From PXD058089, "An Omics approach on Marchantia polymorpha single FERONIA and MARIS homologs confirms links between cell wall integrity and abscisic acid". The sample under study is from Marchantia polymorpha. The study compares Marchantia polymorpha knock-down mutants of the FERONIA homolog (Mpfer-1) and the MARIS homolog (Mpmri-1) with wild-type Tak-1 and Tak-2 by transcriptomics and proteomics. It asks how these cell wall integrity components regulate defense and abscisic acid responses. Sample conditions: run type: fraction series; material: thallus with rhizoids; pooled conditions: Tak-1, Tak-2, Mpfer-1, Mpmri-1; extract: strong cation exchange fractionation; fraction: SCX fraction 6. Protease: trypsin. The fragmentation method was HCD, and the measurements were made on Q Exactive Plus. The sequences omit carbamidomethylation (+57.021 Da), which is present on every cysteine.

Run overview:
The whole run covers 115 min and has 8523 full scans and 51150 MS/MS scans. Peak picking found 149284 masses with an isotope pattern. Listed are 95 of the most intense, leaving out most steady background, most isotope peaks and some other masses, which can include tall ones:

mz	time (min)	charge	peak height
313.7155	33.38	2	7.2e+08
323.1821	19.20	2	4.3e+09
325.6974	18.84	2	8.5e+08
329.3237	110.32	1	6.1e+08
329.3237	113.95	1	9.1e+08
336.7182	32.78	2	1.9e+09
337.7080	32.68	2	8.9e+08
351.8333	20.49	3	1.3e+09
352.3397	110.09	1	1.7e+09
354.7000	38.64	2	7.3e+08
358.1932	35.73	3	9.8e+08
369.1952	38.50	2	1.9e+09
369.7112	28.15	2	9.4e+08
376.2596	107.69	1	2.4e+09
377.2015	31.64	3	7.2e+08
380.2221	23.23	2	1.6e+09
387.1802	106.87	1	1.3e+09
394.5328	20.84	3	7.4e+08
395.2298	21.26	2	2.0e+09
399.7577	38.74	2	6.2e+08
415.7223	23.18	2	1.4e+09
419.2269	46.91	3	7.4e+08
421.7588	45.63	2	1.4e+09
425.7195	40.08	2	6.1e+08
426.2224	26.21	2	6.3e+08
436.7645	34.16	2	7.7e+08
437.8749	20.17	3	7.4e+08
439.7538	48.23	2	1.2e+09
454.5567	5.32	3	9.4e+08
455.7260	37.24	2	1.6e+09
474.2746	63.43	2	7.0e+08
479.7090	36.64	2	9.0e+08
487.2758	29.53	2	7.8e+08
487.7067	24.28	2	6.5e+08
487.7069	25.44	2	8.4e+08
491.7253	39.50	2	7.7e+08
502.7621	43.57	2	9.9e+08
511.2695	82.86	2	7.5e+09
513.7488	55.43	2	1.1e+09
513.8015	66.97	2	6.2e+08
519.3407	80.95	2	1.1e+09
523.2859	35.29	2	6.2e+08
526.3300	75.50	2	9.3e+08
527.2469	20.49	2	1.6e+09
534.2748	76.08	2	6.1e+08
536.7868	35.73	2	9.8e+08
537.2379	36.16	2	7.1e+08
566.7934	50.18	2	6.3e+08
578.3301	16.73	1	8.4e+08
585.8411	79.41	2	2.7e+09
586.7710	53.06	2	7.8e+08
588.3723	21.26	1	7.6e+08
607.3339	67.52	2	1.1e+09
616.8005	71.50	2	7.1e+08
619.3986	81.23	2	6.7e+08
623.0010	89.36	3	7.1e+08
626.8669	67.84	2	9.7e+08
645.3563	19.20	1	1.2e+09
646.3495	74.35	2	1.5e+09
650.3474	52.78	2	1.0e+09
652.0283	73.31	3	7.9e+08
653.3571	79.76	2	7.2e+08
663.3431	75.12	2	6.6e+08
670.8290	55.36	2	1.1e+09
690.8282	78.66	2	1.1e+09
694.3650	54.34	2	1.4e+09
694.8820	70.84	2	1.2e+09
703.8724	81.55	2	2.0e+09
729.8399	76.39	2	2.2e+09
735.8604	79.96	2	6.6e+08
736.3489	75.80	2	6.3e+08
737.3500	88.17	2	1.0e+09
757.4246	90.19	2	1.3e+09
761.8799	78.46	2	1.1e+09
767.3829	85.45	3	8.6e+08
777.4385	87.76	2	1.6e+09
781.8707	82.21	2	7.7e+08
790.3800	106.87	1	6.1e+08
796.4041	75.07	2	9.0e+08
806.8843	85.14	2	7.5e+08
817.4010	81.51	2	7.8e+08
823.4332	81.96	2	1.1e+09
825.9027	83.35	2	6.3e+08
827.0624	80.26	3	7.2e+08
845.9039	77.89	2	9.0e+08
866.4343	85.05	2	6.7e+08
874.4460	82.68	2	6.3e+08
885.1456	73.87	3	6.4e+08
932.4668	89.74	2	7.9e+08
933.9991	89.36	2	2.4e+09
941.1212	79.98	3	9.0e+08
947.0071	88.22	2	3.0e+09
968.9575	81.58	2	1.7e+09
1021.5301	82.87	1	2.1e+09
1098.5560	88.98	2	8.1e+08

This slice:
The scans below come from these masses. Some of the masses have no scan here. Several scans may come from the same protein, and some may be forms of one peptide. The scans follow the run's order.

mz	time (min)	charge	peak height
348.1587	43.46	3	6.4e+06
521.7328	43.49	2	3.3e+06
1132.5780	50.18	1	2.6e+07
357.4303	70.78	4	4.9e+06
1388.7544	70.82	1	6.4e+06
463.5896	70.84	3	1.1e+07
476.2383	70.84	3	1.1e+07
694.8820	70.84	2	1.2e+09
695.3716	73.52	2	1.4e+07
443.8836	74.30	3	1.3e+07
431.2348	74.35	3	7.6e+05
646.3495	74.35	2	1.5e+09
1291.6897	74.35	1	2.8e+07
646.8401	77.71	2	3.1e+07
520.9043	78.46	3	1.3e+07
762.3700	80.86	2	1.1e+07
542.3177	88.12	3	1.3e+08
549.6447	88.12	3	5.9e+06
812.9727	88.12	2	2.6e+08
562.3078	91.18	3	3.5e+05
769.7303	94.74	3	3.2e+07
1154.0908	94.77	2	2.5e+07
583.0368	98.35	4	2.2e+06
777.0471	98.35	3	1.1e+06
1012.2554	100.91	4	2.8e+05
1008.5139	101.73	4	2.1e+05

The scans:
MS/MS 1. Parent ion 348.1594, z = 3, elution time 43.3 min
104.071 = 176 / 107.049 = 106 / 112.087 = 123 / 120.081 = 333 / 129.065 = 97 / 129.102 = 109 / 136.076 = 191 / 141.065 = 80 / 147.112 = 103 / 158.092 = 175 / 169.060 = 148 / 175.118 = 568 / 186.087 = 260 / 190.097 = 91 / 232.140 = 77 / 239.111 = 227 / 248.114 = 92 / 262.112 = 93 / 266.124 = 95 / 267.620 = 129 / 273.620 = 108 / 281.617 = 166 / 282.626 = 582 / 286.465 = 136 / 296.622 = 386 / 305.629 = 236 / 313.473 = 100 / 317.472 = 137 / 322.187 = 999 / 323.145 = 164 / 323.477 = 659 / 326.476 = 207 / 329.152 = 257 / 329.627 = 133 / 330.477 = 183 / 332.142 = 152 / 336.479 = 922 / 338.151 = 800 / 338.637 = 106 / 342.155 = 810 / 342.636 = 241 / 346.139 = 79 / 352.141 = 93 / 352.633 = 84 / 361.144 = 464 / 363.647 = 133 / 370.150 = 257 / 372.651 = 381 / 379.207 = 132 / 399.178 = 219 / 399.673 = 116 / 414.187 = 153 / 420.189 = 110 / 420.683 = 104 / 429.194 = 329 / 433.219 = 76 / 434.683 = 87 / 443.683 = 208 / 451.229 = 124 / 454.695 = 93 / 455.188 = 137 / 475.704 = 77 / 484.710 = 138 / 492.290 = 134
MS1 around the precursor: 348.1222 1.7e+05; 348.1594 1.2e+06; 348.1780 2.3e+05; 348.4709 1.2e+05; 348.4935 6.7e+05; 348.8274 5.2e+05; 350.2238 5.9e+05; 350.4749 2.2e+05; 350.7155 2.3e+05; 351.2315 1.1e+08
First choice: GQIPASEFR and a calcium ion in place of two protons (+37.947 Da), position not fixed by the fragments (probable, 90%)
Protein: ATP synthase subunit alpha, chloroplastic (atpA, P06283)
Annotated peaks: 112.087 = Imm-R-NH3 | 120.081 = Imm-F | 158.092 = a2 | 169.060 = b2-NH3 | 175.118 = y1 | 186.087 = b2 | 286.465 = y7 3+ | 322.187 = y2 | 329.152 = y8 3+ | 342.155 = precursor-H2O 3+ | 363.647 = y6-H2O 2+ | 372.651 = y6 2+ | 420.189 = y7-H2O 2+ | 420.683 = y7-NH3 2+ | 429.194 = y7 2+ | 484.710 = y8-NH3 2+

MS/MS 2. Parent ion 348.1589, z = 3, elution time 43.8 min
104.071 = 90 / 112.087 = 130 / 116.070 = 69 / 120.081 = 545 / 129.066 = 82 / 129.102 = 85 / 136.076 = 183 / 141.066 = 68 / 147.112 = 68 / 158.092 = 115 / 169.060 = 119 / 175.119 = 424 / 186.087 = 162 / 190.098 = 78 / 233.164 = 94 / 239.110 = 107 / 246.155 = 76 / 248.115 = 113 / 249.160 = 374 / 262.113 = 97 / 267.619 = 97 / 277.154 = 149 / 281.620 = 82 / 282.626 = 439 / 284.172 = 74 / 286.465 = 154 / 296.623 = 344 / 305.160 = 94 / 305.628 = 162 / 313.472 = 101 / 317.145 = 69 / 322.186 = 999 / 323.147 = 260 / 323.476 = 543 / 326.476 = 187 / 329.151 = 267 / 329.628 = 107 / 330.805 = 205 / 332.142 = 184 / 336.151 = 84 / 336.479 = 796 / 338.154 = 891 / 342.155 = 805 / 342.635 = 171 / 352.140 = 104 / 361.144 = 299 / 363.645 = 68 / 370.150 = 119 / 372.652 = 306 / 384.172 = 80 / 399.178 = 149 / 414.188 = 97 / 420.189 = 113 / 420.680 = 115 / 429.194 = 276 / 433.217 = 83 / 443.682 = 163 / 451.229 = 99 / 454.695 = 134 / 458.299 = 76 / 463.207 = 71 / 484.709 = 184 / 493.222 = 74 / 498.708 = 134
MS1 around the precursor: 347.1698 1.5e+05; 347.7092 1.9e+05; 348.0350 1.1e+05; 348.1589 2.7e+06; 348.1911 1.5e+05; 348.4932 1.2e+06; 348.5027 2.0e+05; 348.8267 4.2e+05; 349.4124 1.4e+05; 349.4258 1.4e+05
The same precursor as scan 1. The peaks in common include that scan's b2, y1, y2, y6 2+, y7 2+, y7 3+ and y8 3+.
First choice: GQIPASEFR and a calcium ion in place of two protons (+37.947 Da), position not fixed by the fragments (probable, 90%)
Protein: ATP synthase subunit alpha, chloroplastic (atpA, P06283)
Annotated peaks: 112.087 = Imm-R-NH3 | 120.081 = Imm-F | 158.092 = a2 | 169.060 = b2-NH3 | 175.119 = y1 | 186.087 = b2 | 286.465 = y7 3+ | 305.160 = y2-NH3 | 322.186 = y2 | 329.151 = y8 3+ | 342.155 = precursor-H2O 3+ | 363.645 = y6-H2O 2+ | 372.652 = y6 2+ | 420.189 = y7-H2O 2+ | 420.680 = y7-NH3 2+ | 429.194 = y7 2+ | 484.709 = y8-NH3 2+ | 493.222 = y8 2+

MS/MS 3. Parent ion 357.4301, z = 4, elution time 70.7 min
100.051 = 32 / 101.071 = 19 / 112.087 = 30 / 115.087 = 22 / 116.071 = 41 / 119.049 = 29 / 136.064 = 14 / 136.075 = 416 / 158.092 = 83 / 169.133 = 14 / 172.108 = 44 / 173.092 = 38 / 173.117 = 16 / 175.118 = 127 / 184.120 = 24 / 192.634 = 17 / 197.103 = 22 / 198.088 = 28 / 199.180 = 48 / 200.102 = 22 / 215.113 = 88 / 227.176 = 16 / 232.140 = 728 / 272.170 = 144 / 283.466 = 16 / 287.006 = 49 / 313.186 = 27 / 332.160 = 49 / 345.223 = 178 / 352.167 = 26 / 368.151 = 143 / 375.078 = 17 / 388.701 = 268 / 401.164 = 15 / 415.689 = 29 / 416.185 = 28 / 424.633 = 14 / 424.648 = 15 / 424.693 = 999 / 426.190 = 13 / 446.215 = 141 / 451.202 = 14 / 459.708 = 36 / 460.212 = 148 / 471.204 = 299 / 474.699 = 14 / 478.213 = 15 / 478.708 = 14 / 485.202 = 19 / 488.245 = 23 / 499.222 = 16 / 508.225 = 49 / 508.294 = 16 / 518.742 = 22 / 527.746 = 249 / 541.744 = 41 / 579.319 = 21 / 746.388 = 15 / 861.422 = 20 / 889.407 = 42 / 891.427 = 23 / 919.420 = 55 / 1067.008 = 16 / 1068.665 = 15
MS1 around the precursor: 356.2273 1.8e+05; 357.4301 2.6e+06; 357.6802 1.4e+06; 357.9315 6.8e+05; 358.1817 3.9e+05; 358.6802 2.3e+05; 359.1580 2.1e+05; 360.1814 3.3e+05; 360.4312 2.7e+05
First choice: IAQVPVSDAYLGR and a calcium ion in place of two protons (+37.947 Da), position not fixed by the fragments (probable, 90%)
Protein: a variant or close relative of ATP synthase subunit alpha, chloroplastic (atpA, P06283)
Annotated peaks: 101.071 = Imm-Q | 112.087 = Imm-R-NH3 | 136.075 = Imm-Y | 158.092 = y1-NH3 | 173.117 = y3 2+ | 175.118 = y1 | 215.113 = y2-NH3 | 232.140 = y2 | 313.186 = b3 | 345.223 = y3 | 401.164 = y7-H2O 2+ | 459.708 = y8 2+ | 499.222 = y9-H2O 2+ | 508.225 = y9 2+ | 508.294 = y4 | 579.319 = y5 | 891.427 = a9 | 919.420 = b9

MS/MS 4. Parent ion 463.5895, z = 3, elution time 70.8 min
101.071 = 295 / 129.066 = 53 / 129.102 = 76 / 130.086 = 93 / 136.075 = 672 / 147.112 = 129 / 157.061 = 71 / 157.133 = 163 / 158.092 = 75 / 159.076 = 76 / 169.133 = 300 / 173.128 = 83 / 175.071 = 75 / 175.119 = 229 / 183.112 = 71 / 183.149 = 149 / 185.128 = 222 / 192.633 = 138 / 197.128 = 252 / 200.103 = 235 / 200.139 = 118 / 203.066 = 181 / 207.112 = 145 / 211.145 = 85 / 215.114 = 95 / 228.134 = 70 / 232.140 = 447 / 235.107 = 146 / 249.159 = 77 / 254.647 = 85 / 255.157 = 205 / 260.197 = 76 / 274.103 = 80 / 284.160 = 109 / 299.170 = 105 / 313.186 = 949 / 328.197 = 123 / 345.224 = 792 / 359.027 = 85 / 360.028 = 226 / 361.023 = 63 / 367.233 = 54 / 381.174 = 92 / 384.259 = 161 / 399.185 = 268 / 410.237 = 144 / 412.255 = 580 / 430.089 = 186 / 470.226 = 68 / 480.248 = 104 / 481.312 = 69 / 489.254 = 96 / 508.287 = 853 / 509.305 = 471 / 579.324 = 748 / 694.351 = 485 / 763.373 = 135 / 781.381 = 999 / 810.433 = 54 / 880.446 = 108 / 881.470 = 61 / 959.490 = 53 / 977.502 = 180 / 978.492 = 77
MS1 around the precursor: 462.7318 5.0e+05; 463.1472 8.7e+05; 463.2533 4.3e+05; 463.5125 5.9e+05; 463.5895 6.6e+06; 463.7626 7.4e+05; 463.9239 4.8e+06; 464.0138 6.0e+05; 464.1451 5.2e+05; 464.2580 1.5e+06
Against scan 3, the neutral mass is about 37.94 Da lighter. The peaks in common include scan 3's b3, y1, y2, y3, y4 and y5. Moved by the same mass, divided by the ion's charge: scan 3's b9 to 881.470, y9 2+ to 489.254.
First choice: IAQVPVSDAYLGR (confident, 99%)
Protein: a variant or close relative of ATP synthase subunit alpha, chloroplastic (atpA, P06283)
Annotated peaks: 101.071 = Imm-Q | 136.075 = Imm-Y | 157.133 = a2 | 158.092 = y1-NH3 | 169.133 = internal VP-CO | 175.071 = internal SD-CO | 175.119 = y1 | 185.128 = b2 | 197.128 = internal VP | 200.103 = internal AQ | 200.139 = internal QV-CO | 203.066 = internal SD | 207.112 = internal AY-CO | 215.114 = y2-NH3 | 228.134 = internal QV | 232.140 = y2 | 235.107 = internal AY | 254.647 = y4 2+ | 274.103 = internal SDA | 284.160 = internal PVS | 299.170 = internal AQV | 313.186 = b3 | 328.197 = y3-NH3 | 345.224 = y3 | 384.259 = a4 | 399.185 = internal PVSD | 412.255 = b4 | 470.226 = internal PVSDA | 480.248 = y9-H2O 2+ | 481.312 = a5 | 489.254 = y9 2+ | 508.287 = y4 | 509.305 = b5 | 579.324 = y5 | 694.351 = y6 | 763.373 = y7-H2O | 781.381 = y7 | 810.433 = b8 | 880.446 = y8 | 881.470 = b9 | 959.490 = y9-H2O | 977.502 = y9

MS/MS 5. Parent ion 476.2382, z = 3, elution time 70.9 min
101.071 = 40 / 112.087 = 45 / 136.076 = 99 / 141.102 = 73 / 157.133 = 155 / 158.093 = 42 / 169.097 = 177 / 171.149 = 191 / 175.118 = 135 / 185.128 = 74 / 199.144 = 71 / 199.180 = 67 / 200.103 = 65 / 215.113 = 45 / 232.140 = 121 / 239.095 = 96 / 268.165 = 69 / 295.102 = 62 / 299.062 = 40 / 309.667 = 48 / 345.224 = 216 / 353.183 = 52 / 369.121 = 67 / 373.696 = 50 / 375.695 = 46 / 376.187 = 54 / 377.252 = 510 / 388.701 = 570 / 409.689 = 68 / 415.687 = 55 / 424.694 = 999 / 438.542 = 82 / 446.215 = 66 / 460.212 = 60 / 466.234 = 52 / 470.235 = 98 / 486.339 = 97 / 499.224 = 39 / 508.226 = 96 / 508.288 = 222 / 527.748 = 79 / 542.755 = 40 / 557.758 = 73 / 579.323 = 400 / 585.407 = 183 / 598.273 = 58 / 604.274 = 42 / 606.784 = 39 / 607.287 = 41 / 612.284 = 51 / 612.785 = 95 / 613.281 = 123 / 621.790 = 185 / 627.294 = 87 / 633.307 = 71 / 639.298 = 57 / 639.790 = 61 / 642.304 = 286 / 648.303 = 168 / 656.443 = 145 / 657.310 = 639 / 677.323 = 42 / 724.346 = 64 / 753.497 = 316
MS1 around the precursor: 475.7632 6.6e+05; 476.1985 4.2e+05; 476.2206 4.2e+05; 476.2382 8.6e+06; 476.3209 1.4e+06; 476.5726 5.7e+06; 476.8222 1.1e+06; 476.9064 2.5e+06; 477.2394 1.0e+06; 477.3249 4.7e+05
Same neutral mass as scan 3, in a different charge state and at about the same time. Recurring here: that scan's y1, y2, y3, y4, y5 and y9 2+.
First choice: IAQVPVSDAYLGR + a calcium ion in place of two protons (+37.947 Da) (site open) (probable, 90%)
Protein: a variant or close relative of ATP synthase subunit alpha, chloroplastic (atpA, P06283)
Annotated peaks: 101.071 = Imm-Q | 112.087 = Imm-R-NH3 | 136.076 = Imm-Y | 157.133 = a2 | 158.093 = y1-NH3 | 175.118 = y1 | 185.128 = b2 | 215.113 = y2-NH3 | 232.140 = y2 | 345.224 = y3 | 438.542 = y12 3+ | 470.235 = precursor-H2O 3+ | 499.224 = y9-H2O 2+ | 508.226 = y9 2+ | 508.288 = y4 | 557.758 = y10 2+ | 579.323 = y5 | 612.785 = y11-H2O 2+ | 613.281 = y11-NH3 2+ | 621.790 = y11 2+ | 648.303 = y12-H2O 2+ | 657.310 = y12 2+

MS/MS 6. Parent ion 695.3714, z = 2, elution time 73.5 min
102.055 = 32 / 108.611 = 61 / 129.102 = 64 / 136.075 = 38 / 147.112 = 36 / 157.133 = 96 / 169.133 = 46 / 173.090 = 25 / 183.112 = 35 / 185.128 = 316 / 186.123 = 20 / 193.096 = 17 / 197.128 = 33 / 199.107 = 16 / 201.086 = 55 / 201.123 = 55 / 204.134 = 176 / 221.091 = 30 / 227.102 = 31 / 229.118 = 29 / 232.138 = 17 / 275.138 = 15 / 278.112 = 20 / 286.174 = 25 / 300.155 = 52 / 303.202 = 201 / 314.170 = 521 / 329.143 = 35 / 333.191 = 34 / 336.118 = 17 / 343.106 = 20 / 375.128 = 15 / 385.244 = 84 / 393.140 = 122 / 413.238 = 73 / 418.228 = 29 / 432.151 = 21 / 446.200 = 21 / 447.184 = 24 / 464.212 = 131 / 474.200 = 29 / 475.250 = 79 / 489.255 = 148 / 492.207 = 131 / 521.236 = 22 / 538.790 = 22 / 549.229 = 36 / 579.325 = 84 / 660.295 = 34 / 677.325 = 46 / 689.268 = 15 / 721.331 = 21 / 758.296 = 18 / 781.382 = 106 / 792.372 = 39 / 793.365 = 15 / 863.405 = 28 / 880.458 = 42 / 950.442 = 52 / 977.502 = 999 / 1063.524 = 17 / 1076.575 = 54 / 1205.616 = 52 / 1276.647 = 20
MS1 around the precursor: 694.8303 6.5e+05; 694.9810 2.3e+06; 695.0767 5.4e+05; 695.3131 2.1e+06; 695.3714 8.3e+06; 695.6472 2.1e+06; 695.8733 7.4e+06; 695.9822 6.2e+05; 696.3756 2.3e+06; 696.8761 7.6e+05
Compared with scan 4, the neutral mass is about 0.98 Da heavier. Shared peaks include scan 4's b2, y2, y5, y7, y8, y9 and y9 2+. Shifted by that mass: scan 4's b3 to 314.170, b4 to 413.238.
First choice: IAQ[Deamidated]VPVSDAYLGR (confident, 99%)
Protein: a variant or close relative of ATP synthase subunit alpha, chloroplastic (atpA, P06283)
Annotated peaks: 136.075 = Imm-Y | 157.133 = a2 | 169.133 = internal VP-CO | 173.090 = internal AQ[Deamidated]-CO | 185.128 = b2 | 197.128 = internal VP | 201.086 = internal AQ[Deamidated] | 201.123 = internal Q[Deamidated]V-CO | 229.118 = internal Q[Deamidated]V | 232.138 = y2 | 286.174 = a3 | 300.155 = internal AQ[Deamidated]V | 314.170 = b3 | 385.244 = a4 | 413.238 = b4 | 489.255 = y9 2+ | 538.790 = y10 2+ | 579.325 = y5 | 677.325 = y6-NH3 | 781.382 = y7 | 880.458 = y8 | 977.502 = y9 | 1076.575 = y10 | 1205.616 = y11 | 1276.647 = y12

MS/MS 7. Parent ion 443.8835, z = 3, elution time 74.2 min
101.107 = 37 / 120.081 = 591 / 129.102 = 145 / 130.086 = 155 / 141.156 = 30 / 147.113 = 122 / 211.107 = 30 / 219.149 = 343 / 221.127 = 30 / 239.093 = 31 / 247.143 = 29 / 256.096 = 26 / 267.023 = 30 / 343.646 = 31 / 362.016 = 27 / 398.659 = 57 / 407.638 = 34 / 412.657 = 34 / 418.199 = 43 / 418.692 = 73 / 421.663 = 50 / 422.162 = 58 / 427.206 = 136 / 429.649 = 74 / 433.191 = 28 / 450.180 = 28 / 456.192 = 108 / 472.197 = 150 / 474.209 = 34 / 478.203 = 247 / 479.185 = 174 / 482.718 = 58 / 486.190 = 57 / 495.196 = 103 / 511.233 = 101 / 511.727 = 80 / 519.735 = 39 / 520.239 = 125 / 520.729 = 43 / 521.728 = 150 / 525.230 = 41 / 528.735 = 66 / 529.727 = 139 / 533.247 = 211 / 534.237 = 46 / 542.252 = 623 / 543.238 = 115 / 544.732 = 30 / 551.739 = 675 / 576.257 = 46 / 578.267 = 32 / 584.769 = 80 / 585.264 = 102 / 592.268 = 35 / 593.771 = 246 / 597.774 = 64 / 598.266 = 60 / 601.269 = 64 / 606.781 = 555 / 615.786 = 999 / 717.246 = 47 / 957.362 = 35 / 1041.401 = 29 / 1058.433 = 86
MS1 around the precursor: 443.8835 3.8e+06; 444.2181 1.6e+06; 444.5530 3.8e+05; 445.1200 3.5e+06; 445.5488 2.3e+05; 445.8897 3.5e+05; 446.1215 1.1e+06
First choice: unassigned

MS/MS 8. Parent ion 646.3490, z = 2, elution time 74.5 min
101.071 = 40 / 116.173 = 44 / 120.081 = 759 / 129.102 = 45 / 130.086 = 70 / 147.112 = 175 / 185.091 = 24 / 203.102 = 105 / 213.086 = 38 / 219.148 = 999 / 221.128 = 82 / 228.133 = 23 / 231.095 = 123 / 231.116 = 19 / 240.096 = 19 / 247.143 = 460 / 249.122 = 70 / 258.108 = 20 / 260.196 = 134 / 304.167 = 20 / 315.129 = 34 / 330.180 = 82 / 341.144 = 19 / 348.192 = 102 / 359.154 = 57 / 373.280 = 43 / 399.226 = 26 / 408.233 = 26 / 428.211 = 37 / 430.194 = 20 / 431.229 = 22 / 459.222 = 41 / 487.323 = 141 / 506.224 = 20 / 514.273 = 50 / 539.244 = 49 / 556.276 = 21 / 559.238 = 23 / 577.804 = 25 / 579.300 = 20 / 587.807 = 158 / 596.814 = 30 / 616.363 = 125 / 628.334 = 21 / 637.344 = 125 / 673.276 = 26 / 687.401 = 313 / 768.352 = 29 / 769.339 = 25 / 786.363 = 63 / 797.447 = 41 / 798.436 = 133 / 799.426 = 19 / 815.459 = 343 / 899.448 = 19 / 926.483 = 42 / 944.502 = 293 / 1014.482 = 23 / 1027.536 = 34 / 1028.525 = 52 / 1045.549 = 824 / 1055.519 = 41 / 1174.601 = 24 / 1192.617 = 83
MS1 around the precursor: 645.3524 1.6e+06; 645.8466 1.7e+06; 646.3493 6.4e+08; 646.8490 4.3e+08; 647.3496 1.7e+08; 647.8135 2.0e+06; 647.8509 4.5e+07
First choice: VFTEQAENLLK (confident, 99%)
Protein: ATP synthase subunit alpha, chloroplastic (atpA, P06283)
Annotated peaks: 101.071 = Imm-Q | 120.081 = Imm-F | 129.102 = y1-H2O | 130.086 = y1-NH3 | 147.112 = y1 | 203.102 = internal TE-CO | 213.086 = internal TE-H2O | 219.148 = a2 | 221.128 = internal FT-CO | 228.133 = internal NL | 231.095 = internal TE | 240.096 = internal EQ-H2O | 247.143 = b2 | 249.122 = internal FT | 258.108 = internal EQ | 260.196 = y2 | 315.129 = internal AEN | 330.180 = b3-H2O | 341.144 = internal TEQ-H2O | 348.192 = b3 | 359.154 = internal TEQ | 373.280 = y3 | 399.226 = y7-H2O 2+ | 408.233 = y7 2+ | 428.211 = internal AENL | 430.194 = internal TEQA | 459.222 = b4-H2O | 487.323 = y4 | 506.224 = internal FTEQ | 514.273 = y9-H2O 2+ | 587.807 = y10-H2O 2+ | 596.814 = y10 2+ | 616.363 = y5 | 637.344 = precursor-H2O 2+ | 687.401 = y6 | 797.447 = y7-H2O | 798.436 = y7-NH3 | 815.459 = y7 | 926.483 = y8-H2O | 944.502 = y8 | 1014.482 = b9-H2O | 1027.536 = y9-H2O | 1028.525 = y9-NH3 | 1045.549 = y9 | 1174.601 = y10-H2O | 1192.617 = y10

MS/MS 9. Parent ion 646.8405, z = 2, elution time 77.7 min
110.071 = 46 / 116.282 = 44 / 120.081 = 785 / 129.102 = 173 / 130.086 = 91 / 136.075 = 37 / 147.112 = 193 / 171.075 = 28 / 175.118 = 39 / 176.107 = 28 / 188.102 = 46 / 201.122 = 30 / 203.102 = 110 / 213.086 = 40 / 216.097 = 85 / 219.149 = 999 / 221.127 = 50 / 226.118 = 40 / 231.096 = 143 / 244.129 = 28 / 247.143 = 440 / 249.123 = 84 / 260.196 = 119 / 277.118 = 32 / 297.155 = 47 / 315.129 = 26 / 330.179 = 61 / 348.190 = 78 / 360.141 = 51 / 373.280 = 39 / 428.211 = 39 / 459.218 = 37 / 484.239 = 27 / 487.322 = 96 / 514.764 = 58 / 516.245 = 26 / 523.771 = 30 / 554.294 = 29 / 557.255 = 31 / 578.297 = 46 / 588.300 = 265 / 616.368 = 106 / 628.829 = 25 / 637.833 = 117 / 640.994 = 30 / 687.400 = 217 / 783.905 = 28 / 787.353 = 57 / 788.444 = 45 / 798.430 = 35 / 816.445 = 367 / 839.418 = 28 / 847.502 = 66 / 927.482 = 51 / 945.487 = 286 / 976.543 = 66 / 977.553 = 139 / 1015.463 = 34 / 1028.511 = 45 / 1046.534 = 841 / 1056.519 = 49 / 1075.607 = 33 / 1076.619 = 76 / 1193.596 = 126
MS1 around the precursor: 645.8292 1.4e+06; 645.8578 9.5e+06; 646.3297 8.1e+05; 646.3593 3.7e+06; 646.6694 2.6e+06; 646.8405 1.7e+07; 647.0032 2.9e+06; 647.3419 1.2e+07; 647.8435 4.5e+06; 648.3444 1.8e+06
Compared with scan 8, this peptide measures about 0.98 Da heavier. Recurring here: scan 8's b2, b3, y1, y2, y3, y4, y5 and y6. Shifted by that mass: that scan's y7 to 816.445, y8 to 945.487, y9 to 1046.534, y10 to 1193.596.
First choice: VFTEQ[Deamidated]AENLLK (confident, 99%)
Protein: ATP synthase subunit alpha, chloroplastic (atpA, P06283)
Annotated peaks: 120.081 = Imm-F | 129.102 = y1-H2O | 130.086 = y1-NH3 | 147.112 = y1 | 203.102 = internal TE-CO | 213.086 = internal TE-H2O | 219.149 = a2 | 221.127 = internal FT-CO | 231.096 = internal TE | 247.143 = b2 | 249.123 = internal FT | 260.196 = y2 | 315.129 = internal AEN | 330.179 = b3-H2O | 348.190 = b3 | 360.141 = internal TEQ[Deamidated] | 373.280 = y3 | 428.211 = internal AENL | 459.218 = b4-H2O | 487.322 = y4 | 514.764 = y9-H2O 2+ | 523.771 = y9 2+ | 588.300 = y10-H2O 2+ | 616.368 = y5 | 637.833 = precursor-H2O 2+ | 687.400 = y6 | 798.430 = y7-H2O | 816.445 = y7 | 927.482 = y8-H2O | 945.487 = y8 | 1015.463 = b9-H2O | 1046.534 = y9 | 1193.596 = y10

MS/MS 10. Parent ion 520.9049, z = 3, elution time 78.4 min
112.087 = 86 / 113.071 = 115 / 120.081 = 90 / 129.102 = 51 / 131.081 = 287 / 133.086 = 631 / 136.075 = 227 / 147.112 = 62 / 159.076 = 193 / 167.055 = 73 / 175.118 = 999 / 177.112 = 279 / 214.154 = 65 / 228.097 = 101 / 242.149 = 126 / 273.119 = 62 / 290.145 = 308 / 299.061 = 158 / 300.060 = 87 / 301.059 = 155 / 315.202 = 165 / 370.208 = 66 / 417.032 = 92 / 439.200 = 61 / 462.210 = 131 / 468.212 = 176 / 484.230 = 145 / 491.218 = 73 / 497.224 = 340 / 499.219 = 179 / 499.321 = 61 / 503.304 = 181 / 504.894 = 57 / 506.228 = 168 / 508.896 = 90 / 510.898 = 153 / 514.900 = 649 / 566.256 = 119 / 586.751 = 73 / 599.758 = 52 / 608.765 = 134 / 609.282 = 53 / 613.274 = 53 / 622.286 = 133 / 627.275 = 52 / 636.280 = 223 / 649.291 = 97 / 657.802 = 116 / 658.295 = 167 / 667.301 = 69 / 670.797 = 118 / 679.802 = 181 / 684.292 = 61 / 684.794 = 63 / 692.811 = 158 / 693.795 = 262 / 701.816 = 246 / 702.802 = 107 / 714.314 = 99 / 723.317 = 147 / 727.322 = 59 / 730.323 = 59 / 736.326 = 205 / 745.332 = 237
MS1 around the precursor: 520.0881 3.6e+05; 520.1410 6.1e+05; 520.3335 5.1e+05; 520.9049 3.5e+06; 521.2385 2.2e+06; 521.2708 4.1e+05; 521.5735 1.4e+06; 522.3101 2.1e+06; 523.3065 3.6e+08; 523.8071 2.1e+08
First choice: not identified

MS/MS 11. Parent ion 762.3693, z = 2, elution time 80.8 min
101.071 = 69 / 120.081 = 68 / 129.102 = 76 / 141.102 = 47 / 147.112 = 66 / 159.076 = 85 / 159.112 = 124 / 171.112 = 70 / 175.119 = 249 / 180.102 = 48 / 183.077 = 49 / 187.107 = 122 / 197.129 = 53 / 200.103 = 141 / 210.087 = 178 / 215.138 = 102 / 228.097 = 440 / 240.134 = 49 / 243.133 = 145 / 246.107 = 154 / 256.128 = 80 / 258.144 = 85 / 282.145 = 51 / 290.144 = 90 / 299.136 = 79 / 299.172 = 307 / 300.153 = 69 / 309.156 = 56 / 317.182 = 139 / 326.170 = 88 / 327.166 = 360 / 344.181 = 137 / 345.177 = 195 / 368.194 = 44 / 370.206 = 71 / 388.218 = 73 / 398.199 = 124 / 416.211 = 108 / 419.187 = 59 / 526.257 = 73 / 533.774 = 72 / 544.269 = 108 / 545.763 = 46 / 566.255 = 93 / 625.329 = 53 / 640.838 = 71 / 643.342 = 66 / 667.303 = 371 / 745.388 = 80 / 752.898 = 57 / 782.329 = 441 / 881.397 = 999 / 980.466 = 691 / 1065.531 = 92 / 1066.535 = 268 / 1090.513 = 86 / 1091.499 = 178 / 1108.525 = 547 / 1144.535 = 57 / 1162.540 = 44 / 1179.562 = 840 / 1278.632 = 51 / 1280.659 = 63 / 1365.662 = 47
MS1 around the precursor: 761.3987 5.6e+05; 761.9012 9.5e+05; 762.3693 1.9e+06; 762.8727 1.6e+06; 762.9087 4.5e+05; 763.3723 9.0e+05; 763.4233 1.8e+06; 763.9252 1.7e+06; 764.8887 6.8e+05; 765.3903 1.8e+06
First choice: ASSVAQVVN[Deamidated]TFEDR (confident, 99%)
Protein: ATP synthase subunit alpha, chloroplastic (atpA, P06283)
Annotated peaks: 101.071 = Imm-Q | 120.081 = Imm-F | 159.076 = b2 | 159.112 = internal SV-CO | 171.112 = internal VA | 175.119 = y1 | 187.107 = internal SV | 200.103 = internal AQ | 228.097 = b3-H2O | 240.134 = internal SVA-H2O | 246.107 = b3 | 258.144 = internal SVA | 290.144 = y2 | 299.172 = internal VAQ | 317.182 = a4 | 327.166 = b4-H2O | 345.177 = b4 | 388.218 = a5 | 398.199 = b5-H2O | 416.211 = b5 | 419.187 = y3 | 526.257 = b6-H2O | 544.269 = b6 | 545.763 = y9-H2O 2+ | 566.255 = y4 | 625.329 = b7-H2O | 643.342 = b7 | 667.303 = y5 | 782.329 = y6 | 881.397 = y7 | 980.466 = y8 | 1090.513 = y9-H2O | 1091.499 = y9-NH3 | 1108.525 = y9 | 1162.540 = y10-NH3 | 1179.562 = y10 | 1278.632 = y11 | 1365.662 = y12

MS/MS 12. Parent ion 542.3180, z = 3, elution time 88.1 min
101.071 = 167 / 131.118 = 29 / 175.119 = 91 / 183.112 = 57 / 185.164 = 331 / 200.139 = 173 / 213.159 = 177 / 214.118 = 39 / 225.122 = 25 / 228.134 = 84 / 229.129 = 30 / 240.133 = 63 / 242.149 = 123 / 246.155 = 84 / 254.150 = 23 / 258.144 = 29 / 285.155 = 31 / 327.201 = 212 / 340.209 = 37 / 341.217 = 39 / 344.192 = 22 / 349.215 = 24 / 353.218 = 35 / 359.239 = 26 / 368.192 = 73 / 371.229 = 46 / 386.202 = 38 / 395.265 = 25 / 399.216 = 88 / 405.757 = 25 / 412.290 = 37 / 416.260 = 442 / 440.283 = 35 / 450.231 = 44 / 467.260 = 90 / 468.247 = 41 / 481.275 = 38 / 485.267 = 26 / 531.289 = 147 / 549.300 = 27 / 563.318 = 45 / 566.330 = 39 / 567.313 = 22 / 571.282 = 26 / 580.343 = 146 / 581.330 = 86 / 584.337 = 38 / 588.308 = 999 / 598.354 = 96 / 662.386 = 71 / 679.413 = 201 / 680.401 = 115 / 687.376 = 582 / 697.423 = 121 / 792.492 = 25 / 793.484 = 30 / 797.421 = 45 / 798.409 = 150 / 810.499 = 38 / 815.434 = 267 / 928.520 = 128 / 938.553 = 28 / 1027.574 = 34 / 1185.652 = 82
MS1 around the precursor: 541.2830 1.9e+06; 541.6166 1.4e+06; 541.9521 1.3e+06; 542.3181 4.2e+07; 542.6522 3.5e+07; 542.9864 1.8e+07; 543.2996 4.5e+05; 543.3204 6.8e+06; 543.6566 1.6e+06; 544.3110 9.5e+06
First choice: IVNIGTVLQVGDGIAR (confident, 99%)
Protein: ATP synthase subunit alpha, chloroplastic (atpA, P06283)
Annotated peaks: 101.071 = Imm-Q | 175.119 = y1 | 185.164 = a2 | 200.139 = internal NI-CO | 213.159 = b2 | 214.118 = internal VN | 228.134 = internal NI | 229.129 = y2-NH3 | 240.133 = internal GTV-H2O | 242.149 = internal LQ | 246.155 = y2 | 258.144 = internal GTV | 285.155 = internal NIG | 327.201 = b3 | 341.217 = internal VLQ | 344.192 = y7 2+ | 359.239 = y3 | 371.229 = internal IGTV | 386.202 = internal NIGT | 399.216 = y8-H2O 2+ | 412.290 = a4 | 416.260 = y4 | 440.283 = b4 | 531.289 = y5 | 571.282 = y6-NH3 | 580.343 = b6-H2O | 581.330 = b6-NH3 | 588.308 = y6 | 598.354 = b6 | 679.413 = b7-H2O | 680.401 = b7-NH3 | 687.376 = y7 | 697.423 = b7 | 792.492 = b8-H2O | 793.484 = b8-NH3 | 797.421 = y8-H2O | 798.409 = y8-NH3 | 810.499 = b8 | 815.434 = y8 | 928.520 = y9 | 1185.652 = y12

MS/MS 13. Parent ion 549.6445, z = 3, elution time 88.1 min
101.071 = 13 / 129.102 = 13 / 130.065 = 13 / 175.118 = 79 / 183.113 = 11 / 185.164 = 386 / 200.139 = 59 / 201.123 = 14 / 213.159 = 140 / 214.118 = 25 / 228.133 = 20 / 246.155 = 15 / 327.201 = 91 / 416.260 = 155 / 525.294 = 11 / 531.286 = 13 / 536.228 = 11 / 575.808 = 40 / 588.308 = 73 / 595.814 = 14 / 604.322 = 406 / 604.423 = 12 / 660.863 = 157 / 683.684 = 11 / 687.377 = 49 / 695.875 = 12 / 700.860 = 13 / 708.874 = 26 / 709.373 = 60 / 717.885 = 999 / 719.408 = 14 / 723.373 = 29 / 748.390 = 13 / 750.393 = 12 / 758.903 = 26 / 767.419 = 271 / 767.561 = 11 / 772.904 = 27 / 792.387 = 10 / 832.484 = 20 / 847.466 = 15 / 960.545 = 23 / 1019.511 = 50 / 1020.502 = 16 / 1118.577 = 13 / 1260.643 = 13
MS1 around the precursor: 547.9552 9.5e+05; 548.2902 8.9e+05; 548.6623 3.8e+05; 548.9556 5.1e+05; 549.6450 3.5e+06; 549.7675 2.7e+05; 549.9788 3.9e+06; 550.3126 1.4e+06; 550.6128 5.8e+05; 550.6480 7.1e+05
First choice: no confident match

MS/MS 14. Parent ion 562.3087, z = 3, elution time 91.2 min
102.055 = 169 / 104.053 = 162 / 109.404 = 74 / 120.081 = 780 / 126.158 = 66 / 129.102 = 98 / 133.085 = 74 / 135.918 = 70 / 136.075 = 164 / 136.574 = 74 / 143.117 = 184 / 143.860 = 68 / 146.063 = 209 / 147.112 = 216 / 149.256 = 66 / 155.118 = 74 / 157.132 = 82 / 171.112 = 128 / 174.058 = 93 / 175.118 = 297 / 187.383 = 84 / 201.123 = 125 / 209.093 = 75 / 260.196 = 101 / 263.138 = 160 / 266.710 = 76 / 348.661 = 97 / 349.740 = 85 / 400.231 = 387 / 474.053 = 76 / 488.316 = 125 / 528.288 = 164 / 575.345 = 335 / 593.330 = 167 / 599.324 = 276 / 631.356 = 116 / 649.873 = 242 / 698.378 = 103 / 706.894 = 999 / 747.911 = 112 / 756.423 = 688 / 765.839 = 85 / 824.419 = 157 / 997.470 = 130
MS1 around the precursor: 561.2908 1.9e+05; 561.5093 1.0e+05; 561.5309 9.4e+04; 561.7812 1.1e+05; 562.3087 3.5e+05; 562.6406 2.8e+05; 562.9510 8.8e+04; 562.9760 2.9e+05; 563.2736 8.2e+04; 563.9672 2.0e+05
First choice: [Acetyl]-MVNIRPDEISSIIR (confident, 99%)
Protein: ATP synthase subunit alpha, chloroplastic (atpA, P06283)
Annotated peaks: 102.055 = Imm-E | 104.053 = Imm-M | 146.063 = a1 | 174.058 = b1 | 175.118 = y1 | 201.123 = internal IS | 400.231 = y7-H2O 2+ | 488.316 = y4 | 575.345 = y5 | 593.330 = y10 2+ | 649.873 = y11 2+ | 698.378 = y12-NH3 2+ | 706.894 = y12 2+ | 747.911 = y13-NH3 2+ | 756.423 = y13 2+ | 997.470 = b8

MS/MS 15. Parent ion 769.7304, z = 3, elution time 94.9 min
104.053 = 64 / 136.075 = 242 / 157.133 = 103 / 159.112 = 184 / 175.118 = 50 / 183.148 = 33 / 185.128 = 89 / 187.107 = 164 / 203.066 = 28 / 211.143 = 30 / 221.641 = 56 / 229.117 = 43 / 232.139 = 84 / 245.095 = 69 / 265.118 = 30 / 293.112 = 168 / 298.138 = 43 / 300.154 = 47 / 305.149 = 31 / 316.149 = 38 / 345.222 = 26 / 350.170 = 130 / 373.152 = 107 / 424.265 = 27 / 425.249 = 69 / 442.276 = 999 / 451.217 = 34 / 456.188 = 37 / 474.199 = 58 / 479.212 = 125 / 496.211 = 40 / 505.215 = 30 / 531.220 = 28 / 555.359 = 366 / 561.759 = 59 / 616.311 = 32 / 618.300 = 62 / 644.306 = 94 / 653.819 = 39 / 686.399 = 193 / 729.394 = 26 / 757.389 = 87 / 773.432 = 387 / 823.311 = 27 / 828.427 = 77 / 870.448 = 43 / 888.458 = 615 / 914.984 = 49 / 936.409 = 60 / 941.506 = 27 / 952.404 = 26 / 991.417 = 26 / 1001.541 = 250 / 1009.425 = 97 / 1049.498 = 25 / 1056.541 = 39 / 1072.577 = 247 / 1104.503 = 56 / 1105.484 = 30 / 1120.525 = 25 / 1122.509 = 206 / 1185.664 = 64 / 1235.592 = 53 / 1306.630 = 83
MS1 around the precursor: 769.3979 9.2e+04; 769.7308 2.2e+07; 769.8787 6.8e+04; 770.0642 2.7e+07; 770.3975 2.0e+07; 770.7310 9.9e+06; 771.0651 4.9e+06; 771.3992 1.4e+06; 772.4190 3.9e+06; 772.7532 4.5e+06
First choice: SVYEPM[Oxidation]QTGLIAIDSMIPIGR (confident, 99%)
Protein: ATP synthase subunit alpha, chloroplastic (atpA, P06283)
Annotated peaks: 104.053 = Imm-M | 136.075 = Imm-Y | 157.133 = internal IA-CO | 159.112 = a2 | 175.118 = y1 | 183.148 = internal IP-CO | 185.128 = internal IA | 187.107 = b2 | 203.066 = internal DS | 211.143 = internal IP | 221.641 = y4 2+ | 229.117 = internal ID | 232.139 = y2 | 245.095 = internal PM[Oxidation] | 265.118 = internal YE-CO | 293.112 = internal YE | 298.138 = internal IDS-H2O | 300.154 = internal AID | 316.149 = internal IDS | 345.222 = y3 | 350.170 = b3 | 373.152 = internal PM[Oxidation]Q | 424.265 = y4-H2O | 425.249 = y4-NH3 | 442.276 = y4 | 451.217 = a4 | 474.199 = internal PM[Oxidation]QT | 479.212 = b4 | 531.220 = internal PM[Oxidation]QTG | 555.359 = y5 | 644.306 = internal PM[Oxidation]QTGL | 686.399 = y6 | 773.432 = y7 | 870.448 = y8-H2O | 888.458 = y8 | 914.984 = y17 2+ | 952.404 = b8 | 991.417 = b9-H2O | 1001.541 = y9 | 1009.425 = b9 | 1072.577 = y10 | 1104.503 = b10-H2O | 1105.484 = b10-NH3 | 1122.509 = b10 | 1185.664 = y11 | 1235.592 = b11 | 1306.630 = b12

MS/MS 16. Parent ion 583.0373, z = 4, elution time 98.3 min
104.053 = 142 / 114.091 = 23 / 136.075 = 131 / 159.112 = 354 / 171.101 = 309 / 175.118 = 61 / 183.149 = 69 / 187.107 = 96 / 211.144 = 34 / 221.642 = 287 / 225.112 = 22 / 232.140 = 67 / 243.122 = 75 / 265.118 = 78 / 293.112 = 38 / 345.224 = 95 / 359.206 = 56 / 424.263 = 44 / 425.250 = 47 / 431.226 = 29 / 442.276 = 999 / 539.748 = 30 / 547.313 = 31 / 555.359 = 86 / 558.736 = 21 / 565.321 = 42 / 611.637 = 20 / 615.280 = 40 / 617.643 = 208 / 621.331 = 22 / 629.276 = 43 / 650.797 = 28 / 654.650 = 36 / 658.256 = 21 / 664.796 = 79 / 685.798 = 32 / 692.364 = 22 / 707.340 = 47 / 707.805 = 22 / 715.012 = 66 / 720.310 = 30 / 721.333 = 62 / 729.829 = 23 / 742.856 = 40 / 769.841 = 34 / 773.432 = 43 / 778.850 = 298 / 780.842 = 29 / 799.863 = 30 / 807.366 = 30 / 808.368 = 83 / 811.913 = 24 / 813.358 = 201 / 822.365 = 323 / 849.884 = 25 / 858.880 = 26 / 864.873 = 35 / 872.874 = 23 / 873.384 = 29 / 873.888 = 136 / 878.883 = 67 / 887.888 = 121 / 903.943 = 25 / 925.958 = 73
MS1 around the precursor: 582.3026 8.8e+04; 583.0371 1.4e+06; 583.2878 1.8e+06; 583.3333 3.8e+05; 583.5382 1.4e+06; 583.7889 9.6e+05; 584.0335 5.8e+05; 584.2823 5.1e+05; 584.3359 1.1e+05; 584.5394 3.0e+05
First choice: SVYEPMQTGLIAIDSMIPIGR plus a calcium ion in place of two protons (+37.947 Da), site not determined (possible, 40%) / none of these (possible, 60%)
Protein: ATP synthase subunit alpha, chloroplastic (atpA, P06283), if the peptide is right
Annotated peaks: 104.053 = Imm-M | 136.075 = Imm-Y | 159.112 = a2 | 175.118 = y1 | 183.149 = internal IP-CO | 187.107 = b2 | 211.144 = internal IP | 221.642 = y4 2+ | 232.140 = y2 | 265.118 = internal YE-CO | 293.112 = internal YE | 345.224 = y3 | 424.263 = y4-H2O | 425.250 = y4-NH3 | 442.276 = y4 | 555.359 = y5 | 773.432 = y7 | 811.913 = y15 2+ | 925.958 = y17 2+

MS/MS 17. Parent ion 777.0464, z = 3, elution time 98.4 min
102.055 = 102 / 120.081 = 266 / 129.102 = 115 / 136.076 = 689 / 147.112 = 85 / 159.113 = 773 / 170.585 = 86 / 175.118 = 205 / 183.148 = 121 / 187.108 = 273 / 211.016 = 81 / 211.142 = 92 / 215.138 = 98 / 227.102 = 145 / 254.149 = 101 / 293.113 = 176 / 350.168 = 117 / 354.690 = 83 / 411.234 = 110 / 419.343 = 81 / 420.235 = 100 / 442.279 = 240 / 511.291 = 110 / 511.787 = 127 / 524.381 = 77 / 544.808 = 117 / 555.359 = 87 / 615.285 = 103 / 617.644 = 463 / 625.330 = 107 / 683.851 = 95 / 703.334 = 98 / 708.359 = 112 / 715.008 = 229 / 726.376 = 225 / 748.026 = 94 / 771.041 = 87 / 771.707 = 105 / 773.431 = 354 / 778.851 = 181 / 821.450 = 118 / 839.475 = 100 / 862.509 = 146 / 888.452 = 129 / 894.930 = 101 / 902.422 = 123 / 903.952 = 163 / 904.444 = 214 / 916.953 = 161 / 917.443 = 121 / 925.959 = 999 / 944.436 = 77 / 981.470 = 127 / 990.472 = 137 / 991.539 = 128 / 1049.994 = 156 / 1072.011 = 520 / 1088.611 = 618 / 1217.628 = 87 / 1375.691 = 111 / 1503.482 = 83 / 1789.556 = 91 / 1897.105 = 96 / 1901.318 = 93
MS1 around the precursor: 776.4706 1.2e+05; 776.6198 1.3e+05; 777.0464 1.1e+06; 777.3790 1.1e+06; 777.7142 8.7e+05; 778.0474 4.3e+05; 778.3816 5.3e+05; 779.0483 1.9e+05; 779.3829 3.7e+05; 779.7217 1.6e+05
First choice: SVYEPMQTGLIAIDSMIPIGR and a calcium ion in place of two protons (+37.947 Da), position not fixed by the fragments (possible, 40%) / none of these (possible, 60%)
Protein: ATP synthase subunit alpha, chloroplastic (atpA, P06283), if the peptide is right
Annotated peaks: 102.055 = Imm-E | 136.076 = Imm-Y | 159.113 = a2 | 175.118 = y1 | 183.148 = internal IP-CO | 187.108 = b2 | 211.142 = internal IP | 227.102 = internal EP | 293.113 = internal YE | 350.168 = b3 | 442.279 = y4 | 555.359 = y5 | 715.008 = y19 3+ | 771.041 = precursor-H2O 3+ | 773.431 = y7 | 916.953 = y17-H2O 2+ | 917.443 = y17-NH3 2+ | 925.959 = y17 2+ | 981.470 = y18-H2O 2+ | 990.472 = y18 2+ | 1072.011 = y19 2+ | 1375.691 = y13-H2O

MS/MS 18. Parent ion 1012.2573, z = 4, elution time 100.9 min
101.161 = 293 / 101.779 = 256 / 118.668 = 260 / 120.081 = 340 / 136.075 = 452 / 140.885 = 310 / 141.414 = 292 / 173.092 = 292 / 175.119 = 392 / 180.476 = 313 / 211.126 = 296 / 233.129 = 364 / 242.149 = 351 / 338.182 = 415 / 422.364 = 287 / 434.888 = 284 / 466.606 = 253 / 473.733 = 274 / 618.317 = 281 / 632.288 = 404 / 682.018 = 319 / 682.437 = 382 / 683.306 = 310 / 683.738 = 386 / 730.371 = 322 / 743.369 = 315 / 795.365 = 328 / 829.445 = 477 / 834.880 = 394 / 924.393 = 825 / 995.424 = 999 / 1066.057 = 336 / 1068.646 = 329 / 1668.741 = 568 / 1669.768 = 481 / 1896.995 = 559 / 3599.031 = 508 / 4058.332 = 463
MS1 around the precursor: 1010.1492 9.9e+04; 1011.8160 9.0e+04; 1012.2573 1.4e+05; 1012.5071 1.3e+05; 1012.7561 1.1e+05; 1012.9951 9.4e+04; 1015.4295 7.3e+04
First choice: GALEYTIVVAETANSPATLQYLAPYTGAALAEYFM[Oxidation]YR via the M+1 peak (possible, 55%) / none of these (possible, 45%)
Protein: ATP synthase subunit alpha, chloroplastic (atpA, P06283), if the peptide is right
Annotated peaks: 120.081 = Imm-F | 136.075 = Imm-Y | 173.092 = internal TA | 175.119 = y1 | 242.149 = b3 | 338.182 = y2 | 632.288 = y4 | 730.371 = b7-H2O | 795.365 = y5 | 829.445 = b8-H2O | 834.880 = y14 2+ | 924.393 = y6 | 995.424 = y7 | 1668.741 = y14

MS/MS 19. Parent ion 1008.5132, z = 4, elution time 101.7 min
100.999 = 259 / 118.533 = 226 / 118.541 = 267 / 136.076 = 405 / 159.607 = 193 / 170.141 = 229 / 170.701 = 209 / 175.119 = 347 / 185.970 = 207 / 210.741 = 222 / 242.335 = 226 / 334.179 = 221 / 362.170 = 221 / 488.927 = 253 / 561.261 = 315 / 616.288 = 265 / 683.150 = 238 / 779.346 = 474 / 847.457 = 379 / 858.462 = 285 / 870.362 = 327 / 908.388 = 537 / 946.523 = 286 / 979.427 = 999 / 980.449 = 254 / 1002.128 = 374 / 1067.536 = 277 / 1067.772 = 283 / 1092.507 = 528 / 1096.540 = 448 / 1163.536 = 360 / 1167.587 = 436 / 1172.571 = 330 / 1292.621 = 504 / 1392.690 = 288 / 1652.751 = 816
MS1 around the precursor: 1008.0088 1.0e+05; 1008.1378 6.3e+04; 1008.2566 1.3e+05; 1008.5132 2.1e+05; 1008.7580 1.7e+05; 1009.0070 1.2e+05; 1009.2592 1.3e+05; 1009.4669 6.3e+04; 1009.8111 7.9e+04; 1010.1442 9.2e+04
First choice: GALEYTIVVAETANSPATLQYLAPYTGAALAEYFMYR via the M+2 peak (probable, 85%) / none of these (unlikely, 15%)
Protein: ATP synthase subunit alpha, chloroplastic (atpA, P06283)
Annotated peaks: 136.076 = Imm-Y | 175.119 = y1 | 362.170 = internal PYT | 561.261 = internal PYTGAA | 616.288 = y4 | 779.346 = y5 | 847.457 = b8 | 908.388 = y6 | 946.523 = b9 | 979.427 = y7 | 1092.507 = y8 | 1163.536 = y9 | 1652.751 = y14

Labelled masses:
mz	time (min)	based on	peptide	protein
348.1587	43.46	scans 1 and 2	GQIPASEFR with a calcium ion in place of two protons (+37.947 Da) (unlocalised)	atpA
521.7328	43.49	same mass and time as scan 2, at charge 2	GQIPASEFR with a calcium ion in place of two protons (+37.947 Da); the site is not settled	atpA
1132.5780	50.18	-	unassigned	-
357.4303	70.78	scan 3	IAQVPVSDAYLGR plus a calcium ion in place of two protons (+37.947 Da), site not determined	a variant or close relative of atpA
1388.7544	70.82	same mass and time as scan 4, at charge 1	IAQVPVSDAYLGR	a variant or close relative of atpA
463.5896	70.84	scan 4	IAQVPVSDAYLGR	a variant or close relative of atpA
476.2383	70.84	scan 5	IAQVPVSDAYLGR with a calcium ion in place of two protons (+37.947 Da); the site is not settled	a variant or close relative of atpA
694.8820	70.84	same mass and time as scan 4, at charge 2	IAQVPVSDAYLGR	a variant or close relative of atpA
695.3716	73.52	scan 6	IAQ[Deamidated]VPVSDAYLGR	a variant or close relative of atpA
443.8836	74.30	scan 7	unassigned	-
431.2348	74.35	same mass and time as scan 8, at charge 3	VFTEQAENLLK	atpA
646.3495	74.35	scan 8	VFTEQAENLLK	atpA
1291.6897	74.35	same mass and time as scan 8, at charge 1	VFTEQAENLLK	atpA
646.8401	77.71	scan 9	VFTEQ[Deamidated]AENLLK	atpA
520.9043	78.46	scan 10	unassigned	-
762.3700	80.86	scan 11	ASSVAQVVN[Deamidated]TFEDR	atpA
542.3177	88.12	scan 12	IVNIGTVLQVGDGIAR	atpA
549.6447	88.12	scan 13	unassigned	-
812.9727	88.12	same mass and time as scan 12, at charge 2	IVNIGTVLQVGDGIAR	atpA
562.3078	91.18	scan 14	[Acetyl]-MVNIRPDEISSIIR	atpA
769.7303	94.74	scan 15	SVYEPM[Oxidation]QTGLIAIDSMIPIGR	atpA
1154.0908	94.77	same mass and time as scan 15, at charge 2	SVYEPM[Oxidation]QTGLIAIDSMIPIGR	atpA
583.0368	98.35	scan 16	SVYEPMQTGLIAIDSMIPIGR plus a calcium ion in place of two protons (+37.947 Da), site not determined (only a guess)	atpA, if the peptide is right
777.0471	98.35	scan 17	SVYEPMQTGLIAIDSMIPIGR + a calcium ion in place of two protons (+37.947 Da) (site open) (only a guess)	atpA, if the peptide is right
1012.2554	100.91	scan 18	GALEYTIVVAETANSPATLQYLAPYTGAALAEYFM[Oxidation]YR via the M+1 peak (uncertain)	atpA, if the peptide is right
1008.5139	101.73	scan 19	GALEYTIVVAETANSPATLQYLAPYTGAALAEYFMYR via the M+2 peak	atpA

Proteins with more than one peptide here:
- Scans 1, 2, 3, 4, 5, 6, 8, 9, 11, 12, 14, 15 and 19: 8 peptides of ATP synthase subunit alpha, chloroplastic (atpA, P06283) or of its close relatives. Scans 16, 17 and 18 may belong here too.